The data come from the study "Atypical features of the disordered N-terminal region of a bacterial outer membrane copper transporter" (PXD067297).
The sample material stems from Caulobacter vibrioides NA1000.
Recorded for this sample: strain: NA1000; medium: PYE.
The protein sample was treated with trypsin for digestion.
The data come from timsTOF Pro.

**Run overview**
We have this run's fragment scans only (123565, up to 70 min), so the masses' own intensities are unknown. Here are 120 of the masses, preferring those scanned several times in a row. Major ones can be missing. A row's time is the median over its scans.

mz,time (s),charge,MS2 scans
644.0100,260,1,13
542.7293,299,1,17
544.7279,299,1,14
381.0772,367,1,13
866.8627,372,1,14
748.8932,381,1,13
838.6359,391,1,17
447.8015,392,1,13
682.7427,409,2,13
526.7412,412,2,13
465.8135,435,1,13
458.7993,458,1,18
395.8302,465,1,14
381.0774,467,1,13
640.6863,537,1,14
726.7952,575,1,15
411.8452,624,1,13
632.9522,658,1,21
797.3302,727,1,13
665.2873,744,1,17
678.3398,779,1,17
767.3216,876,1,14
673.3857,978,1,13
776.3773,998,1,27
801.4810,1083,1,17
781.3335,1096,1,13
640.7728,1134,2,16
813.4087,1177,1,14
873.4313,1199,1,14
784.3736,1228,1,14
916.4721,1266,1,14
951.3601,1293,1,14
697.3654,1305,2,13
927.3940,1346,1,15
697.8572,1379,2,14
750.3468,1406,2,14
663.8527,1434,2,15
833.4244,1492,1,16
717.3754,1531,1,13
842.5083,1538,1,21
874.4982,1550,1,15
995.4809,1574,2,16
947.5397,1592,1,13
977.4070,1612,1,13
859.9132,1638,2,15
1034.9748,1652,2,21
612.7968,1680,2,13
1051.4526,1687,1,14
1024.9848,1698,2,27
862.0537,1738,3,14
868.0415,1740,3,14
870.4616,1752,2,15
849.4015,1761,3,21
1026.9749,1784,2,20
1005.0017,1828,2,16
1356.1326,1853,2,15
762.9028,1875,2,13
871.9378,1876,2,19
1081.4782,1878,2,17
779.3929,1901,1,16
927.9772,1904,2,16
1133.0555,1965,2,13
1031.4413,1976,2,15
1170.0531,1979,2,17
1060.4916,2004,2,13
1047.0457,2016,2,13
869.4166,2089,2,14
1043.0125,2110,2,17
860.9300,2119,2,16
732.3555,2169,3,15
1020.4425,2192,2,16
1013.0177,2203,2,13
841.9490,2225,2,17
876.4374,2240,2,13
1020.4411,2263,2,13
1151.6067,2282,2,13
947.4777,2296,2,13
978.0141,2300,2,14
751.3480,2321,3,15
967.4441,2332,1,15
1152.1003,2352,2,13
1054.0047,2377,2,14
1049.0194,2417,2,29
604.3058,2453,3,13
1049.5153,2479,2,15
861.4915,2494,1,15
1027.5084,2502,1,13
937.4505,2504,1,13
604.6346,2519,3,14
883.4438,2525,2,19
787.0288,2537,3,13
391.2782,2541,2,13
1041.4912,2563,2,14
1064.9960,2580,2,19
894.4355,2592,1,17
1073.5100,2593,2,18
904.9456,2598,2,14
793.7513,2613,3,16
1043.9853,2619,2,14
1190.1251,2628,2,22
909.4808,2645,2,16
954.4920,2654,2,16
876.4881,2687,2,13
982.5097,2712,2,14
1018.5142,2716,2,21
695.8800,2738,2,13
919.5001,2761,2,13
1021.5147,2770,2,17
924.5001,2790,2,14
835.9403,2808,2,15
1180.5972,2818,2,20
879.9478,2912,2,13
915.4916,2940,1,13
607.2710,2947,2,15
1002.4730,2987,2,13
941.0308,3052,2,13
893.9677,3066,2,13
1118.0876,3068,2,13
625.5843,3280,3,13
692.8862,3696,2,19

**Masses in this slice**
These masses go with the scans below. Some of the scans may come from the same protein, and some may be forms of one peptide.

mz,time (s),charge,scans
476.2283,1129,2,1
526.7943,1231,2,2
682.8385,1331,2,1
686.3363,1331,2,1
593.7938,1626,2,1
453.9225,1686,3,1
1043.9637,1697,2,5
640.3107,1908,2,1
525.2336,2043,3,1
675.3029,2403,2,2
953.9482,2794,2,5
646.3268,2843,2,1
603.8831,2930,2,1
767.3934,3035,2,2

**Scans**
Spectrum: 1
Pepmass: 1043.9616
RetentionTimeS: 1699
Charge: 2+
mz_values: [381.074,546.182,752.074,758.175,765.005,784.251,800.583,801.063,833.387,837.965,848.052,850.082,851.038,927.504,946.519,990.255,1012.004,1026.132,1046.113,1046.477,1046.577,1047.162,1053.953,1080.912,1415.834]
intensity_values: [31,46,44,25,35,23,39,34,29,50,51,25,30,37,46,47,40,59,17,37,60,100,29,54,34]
Interpretation: no reliable match

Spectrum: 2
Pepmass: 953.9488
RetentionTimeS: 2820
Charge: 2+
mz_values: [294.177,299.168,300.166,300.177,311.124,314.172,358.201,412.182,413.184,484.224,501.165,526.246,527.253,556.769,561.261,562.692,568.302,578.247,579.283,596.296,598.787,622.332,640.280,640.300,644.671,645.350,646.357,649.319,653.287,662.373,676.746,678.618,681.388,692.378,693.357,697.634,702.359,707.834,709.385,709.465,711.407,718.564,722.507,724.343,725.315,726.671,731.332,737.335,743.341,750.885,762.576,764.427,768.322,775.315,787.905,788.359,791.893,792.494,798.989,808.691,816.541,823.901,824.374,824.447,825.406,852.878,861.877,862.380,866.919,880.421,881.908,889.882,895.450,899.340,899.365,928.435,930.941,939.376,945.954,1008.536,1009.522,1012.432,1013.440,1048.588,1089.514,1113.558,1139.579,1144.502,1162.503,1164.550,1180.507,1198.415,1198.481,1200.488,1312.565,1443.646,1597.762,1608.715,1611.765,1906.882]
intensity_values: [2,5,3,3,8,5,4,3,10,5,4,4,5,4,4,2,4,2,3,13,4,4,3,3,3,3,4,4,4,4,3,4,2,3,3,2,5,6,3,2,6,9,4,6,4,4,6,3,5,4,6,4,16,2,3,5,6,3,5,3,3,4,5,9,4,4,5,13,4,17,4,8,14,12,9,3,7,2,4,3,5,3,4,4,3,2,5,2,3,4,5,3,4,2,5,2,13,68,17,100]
Interpretation: LANPAELDALMDRDAYE, high
From: Glycine cleavage system H protein (gcvH, B8H4V5)
Fragment ions: y2 = 311.124, y5 = 653.287, y6 = 768.322, y7 = 899.365, y8 = 1012.432, y10 = 1198.481, y14 = 1608.715, y15²⁺ = 861.877, b3 = 299.168, b6 = 596.296, b7 = 709.385, b9 = 895.450, b10 = 1008.536, b11 = 1139.579, b16²⁺ = 880.421, y10-H2O = 1180.507, y15-H2O²⁺ = 852.878, b6-NH3 = 579.283, a7 = 681.388, precursor = 1906.882, int(AEL) = 314.172, int(NPAE) = 412.182, int(PAELD) = 526.246

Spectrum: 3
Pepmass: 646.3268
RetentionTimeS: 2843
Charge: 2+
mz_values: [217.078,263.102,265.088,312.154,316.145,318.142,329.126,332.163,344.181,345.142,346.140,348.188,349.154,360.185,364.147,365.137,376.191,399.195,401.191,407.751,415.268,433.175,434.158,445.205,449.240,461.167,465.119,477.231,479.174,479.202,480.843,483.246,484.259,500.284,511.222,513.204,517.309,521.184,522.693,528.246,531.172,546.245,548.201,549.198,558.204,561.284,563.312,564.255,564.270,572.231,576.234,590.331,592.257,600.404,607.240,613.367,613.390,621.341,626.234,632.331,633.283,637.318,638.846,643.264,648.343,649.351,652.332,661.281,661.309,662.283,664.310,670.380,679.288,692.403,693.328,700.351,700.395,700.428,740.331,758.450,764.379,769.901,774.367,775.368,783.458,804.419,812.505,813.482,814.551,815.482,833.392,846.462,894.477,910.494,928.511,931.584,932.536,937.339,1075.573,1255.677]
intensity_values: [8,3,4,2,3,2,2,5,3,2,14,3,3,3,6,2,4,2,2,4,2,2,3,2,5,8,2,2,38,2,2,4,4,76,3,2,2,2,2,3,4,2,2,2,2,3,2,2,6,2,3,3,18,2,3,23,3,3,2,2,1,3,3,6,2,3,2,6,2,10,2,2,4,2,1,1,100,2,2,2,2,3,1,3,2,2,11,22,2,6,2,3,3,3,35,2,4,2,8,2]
Interpretation: DTFDISIPLDR, high
From: Probable acyl carrier protein CCNA_01221 (CCNA_01221, A0A0H3C7L7)
Fragment ions: y4 = 500.284, y5 = 613.367, y6 = 700.395, y7 = 813.482, y8 = 928.511, y9 = 1075.573, b2 = 217.078, b3 = 364.147, b4 = 479.174, b5 = 592.257, b6 = 679.288, y4-NH3 = 483.246, y8-H2O = 910.494, b3-H2O = 346.140, b4-H2O = 461.167, b6-H2O = 661.281, b7-H2O = 774.367, precursor-H2O²⁺ = 637.318, int(FD) = 263.102, int(TFDI) = 477.231

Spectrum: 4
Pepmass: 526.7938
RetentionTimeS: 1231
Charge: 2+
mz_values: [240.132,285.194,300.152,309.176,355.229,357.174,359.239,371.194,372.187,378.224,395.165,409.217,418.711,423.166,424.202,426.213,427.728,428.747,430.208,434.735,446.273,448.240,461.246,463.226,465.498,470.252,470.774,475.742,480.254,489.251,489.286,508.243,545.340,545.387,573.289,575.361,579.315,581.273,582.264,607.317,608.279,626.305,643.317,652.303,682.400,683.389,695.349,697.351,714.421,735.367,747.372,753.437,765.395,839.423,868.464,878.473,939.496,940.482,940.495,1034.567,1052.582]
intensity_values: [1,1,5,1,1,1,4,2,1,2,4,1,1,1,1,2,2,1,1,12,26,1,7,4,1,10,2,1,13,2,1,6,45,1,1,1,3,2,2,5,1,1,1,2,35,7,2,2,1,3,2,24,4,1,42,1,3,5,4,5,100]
Interpretation: LADAHVSALR, high
From: UDP-glucose 4-epimerase (CCNA_02466, A0A0H3CAI7)
Fragment ions: y3 = 359.239, y4 = 446.273, y5 = 545.340, y6 = 682.400, y7 = 753.437, y8 = 868.464, y8²⁺ = 434.735, y9 = 939.496, y9²⁺ = 470.252, b3 = 300.152, b4 = 371.194, b5 = 508.243, b6 = 607.317, b8 = 765.395, b9 = 878.473, y9-H2O²⁺ = 461.246, b8-H2O = 747.372, a5 = 480.254, precursor = 1052.582, int(ADAH) = 395.165

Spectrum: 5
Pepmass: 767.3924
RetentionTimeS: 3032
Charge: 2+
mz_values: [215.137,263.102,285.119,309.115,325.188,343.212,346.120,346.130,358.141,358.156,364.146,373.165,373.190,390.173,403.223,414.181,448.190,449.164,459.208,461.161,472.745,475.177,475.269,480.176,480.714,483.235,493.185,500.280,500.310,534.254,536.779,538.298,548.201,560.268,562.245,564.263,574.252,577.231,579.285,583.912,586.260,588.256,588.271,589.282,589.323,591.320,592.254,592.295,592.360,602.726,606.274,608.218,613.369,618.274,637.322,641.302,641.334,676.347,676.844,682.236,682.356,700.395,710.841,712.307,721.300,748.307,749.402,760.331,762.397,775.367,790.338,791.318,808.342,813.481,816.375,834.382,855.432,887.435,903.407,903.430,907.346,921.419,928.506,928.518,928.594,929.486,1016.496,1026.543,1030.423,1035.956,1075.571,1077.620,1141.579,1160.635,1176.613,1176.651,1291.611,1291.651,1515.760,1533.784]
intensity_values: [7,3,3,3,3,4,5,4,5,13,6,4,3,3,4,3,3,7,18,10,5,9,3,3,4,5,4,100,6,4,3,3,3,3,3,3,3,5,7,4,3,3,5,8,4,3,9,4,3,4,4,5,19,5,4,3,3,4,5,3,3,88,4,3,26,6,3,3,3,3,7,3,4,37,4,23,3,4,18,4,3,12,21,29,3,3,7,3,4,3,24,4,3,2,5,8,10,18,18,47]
Compared with scan 3, this peptide measures about 242.13 Da heavier. Recurring here: scan 3's y4, y5, y6, y7, y8 and y9. Moved by the same mass: that scan's b2 to 459.208 (b4 here), b3 to 606.274 (b5 here), b4 to 721.300 (b6 here), b5 to 834.382 (b7 here), b6 to 921.419 (b8 here).
Interpretation: LEDTFDISIPLDR, high
From: Probable acyl carrier protein CCNA_01221 (CCNA_01221, A0A0H3C7L7)
Fragment ions: y3 = 403.223, y4 = 500.280, y5 = 613.369, y6 = 700.395, y7 = 813.481, y8 = 928.506, y9 = 1075.571, y9²⁺ = 538.298, y10 = 1176.613, y11 = 1291.651, y12²⁺ = 710.841, b3 = 358.156, b4 = 459.208, b5 = 606.274, b6 = 721.300, b7 = 834.382, b8 = 921.419, y11-H2O²⁺ = 637.322, b5-H2O = 588.271, b7-H2O = 816.375, b8-H2O = 903.407, b9-H2O = 1016.496, a2 = 215.137, int(FD) = 263.102, int(EDT) = 346.120, int(DTF) = 364.146

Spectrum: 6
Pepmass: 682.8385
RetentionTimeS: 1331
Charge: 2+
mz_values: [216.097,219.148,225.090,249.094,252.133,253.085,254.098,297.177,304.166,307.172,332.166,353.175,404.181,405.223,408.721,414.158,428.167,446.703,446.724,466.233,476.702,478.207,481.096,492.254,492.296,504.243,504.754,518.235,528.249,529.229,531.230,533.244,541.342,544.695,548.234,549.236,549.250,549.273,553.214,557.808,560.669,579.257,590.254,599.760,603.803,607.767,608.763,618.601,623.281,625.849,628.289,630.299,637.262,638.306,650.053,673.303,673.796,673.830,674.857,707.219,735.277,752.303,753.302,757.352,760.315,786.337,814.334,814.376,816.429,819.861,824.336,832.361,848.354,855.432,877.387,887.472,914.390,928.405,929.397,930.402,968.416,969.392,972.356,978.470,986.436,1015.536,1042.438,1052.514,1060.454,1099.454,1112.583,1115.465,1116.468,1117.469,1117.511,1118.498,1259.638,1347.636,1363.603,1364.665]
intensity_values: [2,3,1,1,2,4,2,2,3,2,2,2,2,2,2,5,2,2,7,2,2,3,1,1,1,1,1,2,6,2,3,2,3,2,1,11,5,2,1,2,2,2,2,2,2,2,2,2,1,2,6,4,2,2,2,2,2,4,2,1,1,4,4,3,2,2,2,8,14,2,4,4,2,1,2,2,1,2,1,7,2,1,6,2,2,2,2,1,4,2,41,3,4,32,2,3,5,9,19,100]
Interpretation: DHPQAPLNPYGR, medium
From: UDP-glucose 4-epimerase (CCNA_02466, A0A0H3CAI7), if the peptide is right
Fragment ions: y4 = 492.254, y7 = 816.429, y7²⁺ = 408.721, y8 = 887.472, y9 = 1015.536, y10 = 1112.583, b4 = 478.207, b5 = 549.236, b5-H2O = 531.230, b6-H2O = 628.289, precursor-H2O²⁺ = 673.830, precursor = 1364.665

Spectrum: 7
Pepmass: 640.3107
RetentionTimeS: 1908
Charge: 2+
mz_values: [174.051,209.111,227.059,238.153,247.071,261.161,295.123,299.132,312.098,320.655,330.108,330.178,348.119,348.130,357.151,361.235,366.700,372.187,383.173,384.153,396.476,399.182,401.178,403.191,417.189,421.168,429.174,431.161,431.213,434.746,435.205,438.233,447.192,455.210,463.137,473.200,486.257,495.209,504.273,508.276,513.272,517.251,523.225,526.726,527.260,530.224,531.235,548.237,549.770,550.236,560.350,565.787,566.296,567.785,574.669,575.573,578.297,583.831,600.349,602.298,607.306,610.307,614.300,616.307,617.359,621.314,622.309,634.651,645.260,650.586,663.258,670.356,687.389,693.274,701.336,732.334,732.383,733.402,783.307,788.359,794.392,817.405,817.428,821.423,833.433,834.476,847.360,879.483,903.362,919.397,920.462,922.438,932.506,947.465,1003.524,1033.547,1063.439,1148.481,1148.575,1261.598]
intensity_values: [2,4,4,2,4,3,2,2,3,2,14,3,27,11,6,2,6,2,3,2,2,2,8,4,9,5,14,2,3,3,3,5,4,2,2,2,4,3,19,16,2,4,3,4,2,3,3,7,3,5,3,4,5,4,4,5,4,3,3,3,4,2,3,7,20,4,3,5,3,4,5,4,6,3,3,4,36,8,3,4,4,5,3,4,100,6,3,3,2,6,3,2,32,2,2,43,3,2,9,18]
Interpretation: MDTVTDLSLRE, high
From: Probable acyl carrier protein CCNA_01221 (CCNA_01221, A0A0H3C7L7)
Fragment ions: y4 = 504.273, y5 = 617.359, y6 = 732.383, y6²⁺ = 366.700, y7 = 833.433, y8 = 932.506, y9 = 1033.547, y10 = 1148.575, b2 = 247.071, b3 = 348.119, b4 = 447.192, b5 = 548.237, b6 = 663.258, y9-H2O²⁺ = 508.276, y10-H2O²⁺ = 565.787, b3-H2O = 330.108, b4-H2O = 429.174, b5-H2O = 530.224, b6-H2O = 645.260

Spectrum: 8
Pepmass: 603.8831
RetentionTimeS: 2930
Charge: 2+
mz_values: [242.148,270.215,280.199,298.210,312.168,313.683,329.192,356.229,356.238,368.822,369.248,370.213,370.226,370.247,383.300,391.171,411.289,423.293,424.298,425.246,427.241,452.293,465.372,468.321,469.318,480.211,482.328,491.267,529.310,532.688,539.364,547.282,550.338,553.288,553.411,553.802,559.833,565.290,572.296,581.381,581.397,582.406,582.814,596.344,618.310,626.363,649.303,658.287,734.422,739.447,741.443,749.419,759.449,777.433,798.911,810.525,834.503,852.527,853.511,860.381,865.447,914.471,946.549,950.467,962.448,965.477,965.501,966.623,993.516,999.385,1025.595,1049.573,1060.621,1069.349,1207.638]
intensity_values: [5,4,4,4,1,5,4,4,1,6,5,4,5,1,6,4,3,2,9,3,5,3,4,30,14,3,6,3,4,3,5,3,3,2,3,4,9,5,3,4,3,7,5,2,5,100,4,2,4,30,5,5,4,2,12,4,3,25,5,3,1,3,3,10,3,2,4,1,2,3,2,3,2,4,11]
Interpretation: VAALLIPSLPGR, high
From: Glutamine amidotransferase, class I (CCNA_03234, A0A0H3CCN4)
Fragment ions: y3 = 329.192, y5 = 529.310, y6 = 626.363, y6²⁺ = 313.683, y7 = 739.447, y7²⁺ = 370.226, y8 = 852.527, b3 = 242.148, b5 = 468.321, b6 = 581.397, y3-NH3 = 312.168, y4-NH3 = 425.246, int(ALL) = 298.210, int(AALL) = 369.248

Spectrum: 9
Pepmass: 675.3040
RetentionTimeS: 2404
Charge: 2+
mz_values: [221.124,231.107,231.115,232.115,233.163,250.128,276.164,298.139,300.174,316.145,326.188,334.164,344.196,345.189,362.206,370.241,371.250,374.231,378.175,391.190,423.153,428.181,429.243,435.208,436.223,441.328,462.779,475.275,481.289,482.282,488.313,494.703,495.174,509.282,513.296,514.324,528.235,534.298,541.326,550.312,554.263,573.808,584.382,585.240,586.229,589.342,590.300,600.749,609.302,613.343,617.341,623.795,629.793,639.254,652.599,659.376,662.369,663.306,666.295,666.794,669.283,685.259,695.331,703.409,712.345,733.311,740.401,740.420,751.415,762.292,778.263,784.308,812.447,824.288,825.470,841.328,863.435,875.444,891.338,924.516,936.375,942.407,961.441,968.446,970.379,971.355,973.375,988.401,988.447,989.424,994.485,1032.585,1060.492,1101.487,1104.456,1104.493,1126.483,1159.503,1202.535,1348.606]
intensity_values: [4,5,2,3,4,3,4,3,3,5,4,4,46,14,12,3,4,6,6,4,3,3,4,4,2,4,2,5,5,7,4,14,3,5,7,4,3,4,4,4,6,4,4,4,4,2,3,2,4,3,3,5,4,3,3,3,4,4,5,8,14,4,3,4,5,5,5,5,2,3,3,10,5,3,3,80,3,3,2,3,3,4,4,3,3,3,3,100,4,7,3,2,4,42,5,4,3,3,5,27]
Interpretation: FTIFGDDYDTR, high
From: UDP-glucose 4-epimerase (CCNA_02466, A0A0H3CAI7)
Fragment ions: y2 = 276.164, y3 = 391.190, y4 = 554.263, y5 = 669.283, y6 = 784.308, y7 = 841.328, y8 = 988.401, y8²⁺ = 494.703, y9 = 1101.487, y10 = 1202.535, b3 = 362.206, b4 = 509.282, y8-H2O = 970.379, y8-NH3 = 971.355, b2-H2O = 231.115, b3-H2O = 344.196, b6-H2O = 663.306, precursor-H2O²⁺ = 666.295, precursor-NH3²⁺ = 666.794, int(DYDT) = 495.174

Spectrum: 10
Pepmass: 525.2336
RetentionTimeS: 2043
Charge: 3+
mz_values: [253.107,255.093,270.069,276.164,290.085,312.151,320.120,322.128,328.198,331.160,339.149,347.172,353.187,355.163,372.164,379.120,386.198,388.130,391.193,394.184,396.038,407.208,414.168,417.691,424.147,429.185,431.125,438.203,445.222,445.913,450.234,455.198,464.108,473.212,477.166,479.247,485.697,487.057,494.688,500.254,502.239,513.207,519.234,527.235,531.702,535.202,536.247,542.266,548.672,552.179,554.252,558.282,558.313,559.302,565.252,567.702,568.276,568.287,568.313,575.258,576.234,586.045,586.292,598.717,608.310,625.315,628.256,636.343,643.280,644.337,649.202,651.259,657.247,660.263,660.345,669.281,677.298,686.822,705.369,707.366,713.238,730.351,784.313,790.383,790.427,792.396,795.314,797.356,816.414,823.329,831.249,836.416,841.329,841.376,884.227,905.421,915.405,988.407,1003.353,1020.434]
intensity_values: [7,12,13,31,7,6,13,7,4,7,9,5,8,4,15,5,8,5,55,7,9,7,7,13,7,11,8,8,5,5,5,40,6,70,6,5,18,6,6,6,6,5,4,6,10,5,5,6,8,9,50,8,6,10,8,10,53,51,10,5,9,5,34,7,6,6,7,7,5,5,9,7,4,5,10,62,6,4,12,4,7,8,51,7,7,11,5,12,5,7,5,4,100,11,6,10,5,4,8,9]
Against scan 9, the neutral mass is about 224.09 Da heavier. Recurring here: scan 9's y2, y3, y4, y5, y6, y7 and y8. Shifted by that mass: scan 9's b3 to 586.292 (b5 here).
Interpretation: SHFTIFGDDYDTR, high
From: UDP-glucose 4-epimerase (CCNA_02466, A0A0H3CAI7)
Fragment ions: y2 = 276.164, y3 = 391.193, y4 = 554.252, y5 = 669.281, y6 = 784.313, y7 = 841.329, y8 = 988.407, b3 = 372.164, b4 = 473.212, b5 = 586.292, b7 = 790.383, b8 = 905.421, b9 = 1020.434, y4-H2O = 536.247, y7-H2O = 823.329, y8-H2O²⁺ = 485.697, b4-H2O = 455.198, b5-H2O = 568.287, precursor-H2O³⁺ = 519.234, int(FGD) = 320.120

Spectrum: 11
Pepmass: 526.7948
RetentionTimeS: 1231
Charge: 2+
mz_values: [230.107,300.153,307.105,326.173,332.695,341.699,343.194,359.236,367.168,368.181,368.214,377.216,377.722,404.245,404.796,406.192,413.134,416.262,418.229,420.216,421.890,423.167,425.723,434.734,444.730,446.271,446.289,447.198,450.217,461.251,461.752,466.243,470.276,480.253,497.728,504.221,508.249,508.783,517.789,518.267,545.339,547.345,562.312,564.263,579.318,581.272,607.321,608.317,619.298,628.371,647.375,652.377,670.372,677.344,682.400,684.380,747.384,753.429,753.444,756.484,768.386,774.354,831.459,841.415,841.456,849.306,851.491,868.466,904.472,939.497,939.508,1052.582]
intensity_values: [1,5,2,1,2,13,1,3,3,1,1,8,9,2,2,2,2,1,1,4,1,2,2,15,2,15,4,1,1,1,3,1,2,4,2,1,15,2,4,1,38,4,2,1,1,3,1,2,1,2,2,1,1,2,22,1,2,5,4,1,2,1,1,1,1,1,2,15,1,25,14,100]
Same precursor as scan 4 and at about the same time. Shared peaks include scan 4's y3, y4, y5, y6, y7, y8, y8²⁺ and y9.
Interpretation: LADAHVSALR, high
From: UDP-glucose 4-epimerase (CCNA_02466, A0A0H3CAI7)
Fragment ions: y3 = 359.236, y4 = 446.271, y5 = 545.339, y6 = 682.400, y6²⁺ = 341.699, y7 = 753.429, y7²⁺ = 377.216, y8 = 868.466, y8²⁺ = 434.734, y9 = 939.497, b3 = 300.153, b5 = 508.249, b6 = 607.321, y6-H2O²⁺ = 332.695, y7-H2O²⁺ = 368.214, y8-H2O²⁺ = 425.723, y9-H2O²⁺ = 461.251, b8-H2O = 747.384, a5 = 480.253, precursor-H2O²⁺ = 517.789, precursor = 1052.582

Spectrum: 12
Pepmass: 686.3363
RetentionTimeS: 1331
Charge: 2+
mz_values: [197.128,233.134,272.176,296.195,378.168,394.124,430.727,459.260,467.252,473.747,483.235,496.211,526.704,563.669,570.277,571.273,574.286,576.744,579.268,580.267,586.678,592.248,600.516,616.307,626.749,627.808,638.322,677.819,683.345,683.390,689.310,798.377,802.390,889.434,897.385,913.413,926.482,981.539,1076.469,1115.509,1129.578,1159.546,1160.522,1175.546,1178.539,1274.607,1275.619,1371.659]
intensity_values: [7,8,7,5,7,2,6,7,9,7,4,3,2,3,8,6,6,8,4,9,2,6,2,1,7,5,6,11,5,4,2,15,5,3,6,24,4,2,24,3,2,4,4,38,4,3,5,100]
Interpretation: PVVYDDLSNGHR, high
From: UDP-glucose 4-epimerase (CCNA_02466, A0A0H3CAI7)
Fragment ions: y4 = 483.235, y5 = 570.277, y6 = 683.345, y7 = 798.377, y8 = 913.413, y9 = 1076.469, y10 = 1175.546, y11 = 1274.607, b2 = 197.128, b3 = 296.195, b4 = 459.260, b5 = 574.286, b6 = 689.310, b7 = 802.390, b8 = 889.434, y10-H2O²⁺ = 579.268, precursor-NH3²⁺ = 677.819, precursor = 1371.659, int(YDD) = 394.124

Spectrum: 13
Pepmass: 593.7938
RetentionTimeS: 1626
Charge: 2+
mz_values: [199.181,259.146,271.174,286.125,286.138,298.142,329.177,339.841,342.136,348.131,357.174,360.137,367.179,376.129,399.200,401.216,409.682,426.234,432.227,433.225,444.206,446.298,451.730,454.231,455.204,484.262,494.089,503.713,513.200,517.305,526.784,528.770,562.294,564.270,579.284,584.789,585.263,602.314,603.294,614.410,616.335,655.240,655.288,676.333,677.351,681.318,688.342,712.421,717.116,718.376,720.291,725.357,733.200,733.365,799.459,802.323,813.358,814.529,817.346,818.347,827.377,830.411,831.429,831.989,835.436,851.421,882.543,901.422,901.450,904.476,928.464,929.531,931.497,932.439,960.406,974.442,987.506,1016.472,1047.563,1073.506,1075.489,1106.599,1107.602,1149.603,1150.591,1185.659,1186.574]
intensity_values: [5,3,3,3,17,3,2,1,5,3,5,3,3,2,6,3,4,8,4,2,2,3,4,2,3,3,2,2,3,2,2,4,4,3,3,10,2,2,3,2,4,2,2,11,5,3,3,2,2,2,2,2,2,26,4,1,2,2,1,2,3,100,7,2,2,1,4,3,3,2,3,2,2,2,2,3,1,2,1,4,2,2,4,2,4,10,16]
Interpretation: IGDAPGPFDAAR, high
From: Glutamine amidotransferase, class I (CCNA_03234, A0A0H3CCN4)
Fragment ions: y4 = 432.227, y5 = 579.284, y6 = 676.333, y7 = 733.365, y7²⁺ = 367.179, y8 = 830.411, y9 = 901.450, y10 = 1016.472, y11 = 1073.506, b3 = 286.138, b4 = 357.174, b5 = 454.231, a4 = 329.177, a5 = 426.234, precursor-H2O²⁺ = 584.789, precursor = 1186.574, int(PGPF) = 399.200, int(PGPFDA) = 585.263

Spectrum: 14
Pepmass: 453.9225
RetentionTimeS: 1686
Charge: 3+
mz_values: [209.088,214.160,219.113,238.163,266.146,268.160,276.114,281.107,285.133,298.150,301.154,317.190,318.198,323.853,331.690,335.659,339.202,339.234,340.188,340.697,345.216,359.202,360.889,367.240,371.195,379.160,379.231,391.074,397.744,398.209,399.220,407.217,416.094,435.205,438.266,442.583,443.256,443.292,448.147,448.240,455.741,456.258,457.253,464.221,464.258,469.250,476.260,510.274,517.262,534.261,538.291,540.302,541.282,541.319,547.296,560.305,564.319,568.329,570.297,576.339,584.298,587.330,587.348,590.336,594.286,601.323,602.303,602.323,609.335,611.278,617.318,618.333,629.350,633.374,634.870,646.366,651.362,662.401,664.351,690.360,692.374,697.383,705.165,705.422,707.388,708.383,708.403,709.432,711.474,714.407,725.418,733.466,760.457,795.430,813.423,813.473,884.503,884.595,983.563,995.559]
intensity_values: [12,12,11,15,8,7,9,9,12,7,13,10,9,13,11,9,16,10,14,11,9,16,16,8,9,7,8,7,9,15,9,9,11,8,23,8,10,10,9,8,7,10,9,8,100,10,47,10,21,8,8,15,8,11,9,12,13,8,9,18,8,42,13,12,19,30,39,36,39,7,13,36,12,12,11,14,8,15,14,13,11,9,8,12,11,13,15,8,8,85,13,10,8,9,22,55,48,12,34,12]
Interpretation: AHAPVAVLHFAAR, high
From: UDP-glucose 4-epimerase (CCNA_02466, A0A0H3CAI7)
Fragment ions: y3 = 317.190, y4 = 464.258, y5 = 601.323, y6 = 714.407, y7 = 813.473, y8 = 884.503, y9 = 983.563, y11²⁺ = 576.339, b5 = 476.260, b6 = 547.296, b7 = 646.366, y5-NH3 = 584.298, y6-NH3 = 697.383, int(APVA) = 339.202

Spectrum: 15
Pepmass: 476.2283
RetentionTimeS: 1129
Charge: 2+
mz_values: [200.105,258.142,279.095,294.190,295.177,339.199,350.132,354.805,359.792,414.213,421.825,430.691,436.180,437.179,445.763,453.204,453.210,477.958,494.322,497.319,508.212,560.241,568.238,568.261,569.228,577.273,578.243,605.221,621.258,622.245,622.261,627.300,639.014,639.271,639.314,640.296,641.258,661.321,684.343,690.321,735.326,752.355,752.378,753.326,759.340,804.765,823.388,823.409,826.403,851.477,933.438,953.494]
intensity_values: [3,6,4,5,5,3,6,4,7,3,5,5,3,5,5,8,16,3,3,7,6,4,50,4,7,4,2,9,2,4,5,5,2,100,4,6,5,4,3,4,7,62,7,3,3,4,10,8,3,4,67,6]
Interpretation: QALADYDR, high
From: UDP-glucose 4-epimerase (CCNA_02466, A0A0H3CAI7)
Fragment ions: y3 = 453.210, y4 = 568.238, y5 = 639.271, y6 = 752.355, y7 = 823.388, b2 = 200.105, y3-NH3 = 436.180, y5-H2O = 621.258, y5-NH3 = 622.245, y6-NH3 = 735.326, b3-H2O = 295.177, b7-H2O = 759.340, int(DY) = 279.095, int(ADY) = 350.132

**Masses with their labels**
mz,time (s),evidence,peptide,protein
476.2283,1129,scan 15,QALADYDR,UDP-glucose 4-epimerase (A0A0H3CAI7)
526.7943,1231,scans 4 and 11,LADAHVSALR,UDP-glucose 4-epimerase (A0A0H3CAI7)
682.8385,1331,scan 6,DHPQAPLNPYGR (uncertain),"UDP-glucose 4-epimerase (A0A0H3CAI7), if the peptide is right"
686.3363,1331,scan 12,PVVYDDLSNGHR,UDP-glucose 4-epimerase (A0A0H3CAI7)
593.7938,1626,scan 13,IGDAPGPFDAAR,"Glutamine amidotransferase, class I (A0A0H3CCN4)"
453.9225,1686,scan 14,AHAPVAVLHFAAR,UDP-glucose 4-epimerase (A0A0H3CAI7)
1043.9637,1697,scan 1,no label,-
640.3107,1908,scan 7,MDTVTDLSLRE,CCNA_01221
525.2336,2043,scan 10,SHFTIFGDDYDTR,UDP-glucose 4-epimerase (A0A0H3CAI7)
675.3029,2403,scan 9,FTIFGDDYDTR,UDP-glucose 4-epimerase (A0A0H3CAI7)
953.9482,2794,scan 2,LANPAELDALMDRDAYE,gcvH
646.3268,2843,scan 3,DTFDISIPLDR,CCNA_01221
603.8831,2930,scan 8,VAALLIPSLPGR,"Glutamine amidotransferase, class I (A0A0H3CCN4)"
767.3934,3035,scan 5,LEDTFDISIPLDR,CCNA_01221

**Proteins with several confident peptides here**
- Scans 3, 5 and 7: 3 peptides of Probable acyl carrier protein CCNA_01221 (CCNA_01221, A0A0H3C7L7). These scans cover residues 4-14 and 53-65 of its 86 residues.
- Scans 4, 9, 10, 11, 12, 14 and 15: 6 peptides of UDP-glucose 4-epimerase (CCNA_02466, A0A0H3CAI7). These scans cover residues 28-39, 64-76, 150-157, 203-215 and 229-238 of its 327 residues. Scan 6 may belong here too.
- Scans 8 and 13: 2 peptides of Glutamine amidotransferase, class I (CCNA_03234, A0A0H3CCN4). These scans cover residues 37-48 and 79-90 of its 249 residues.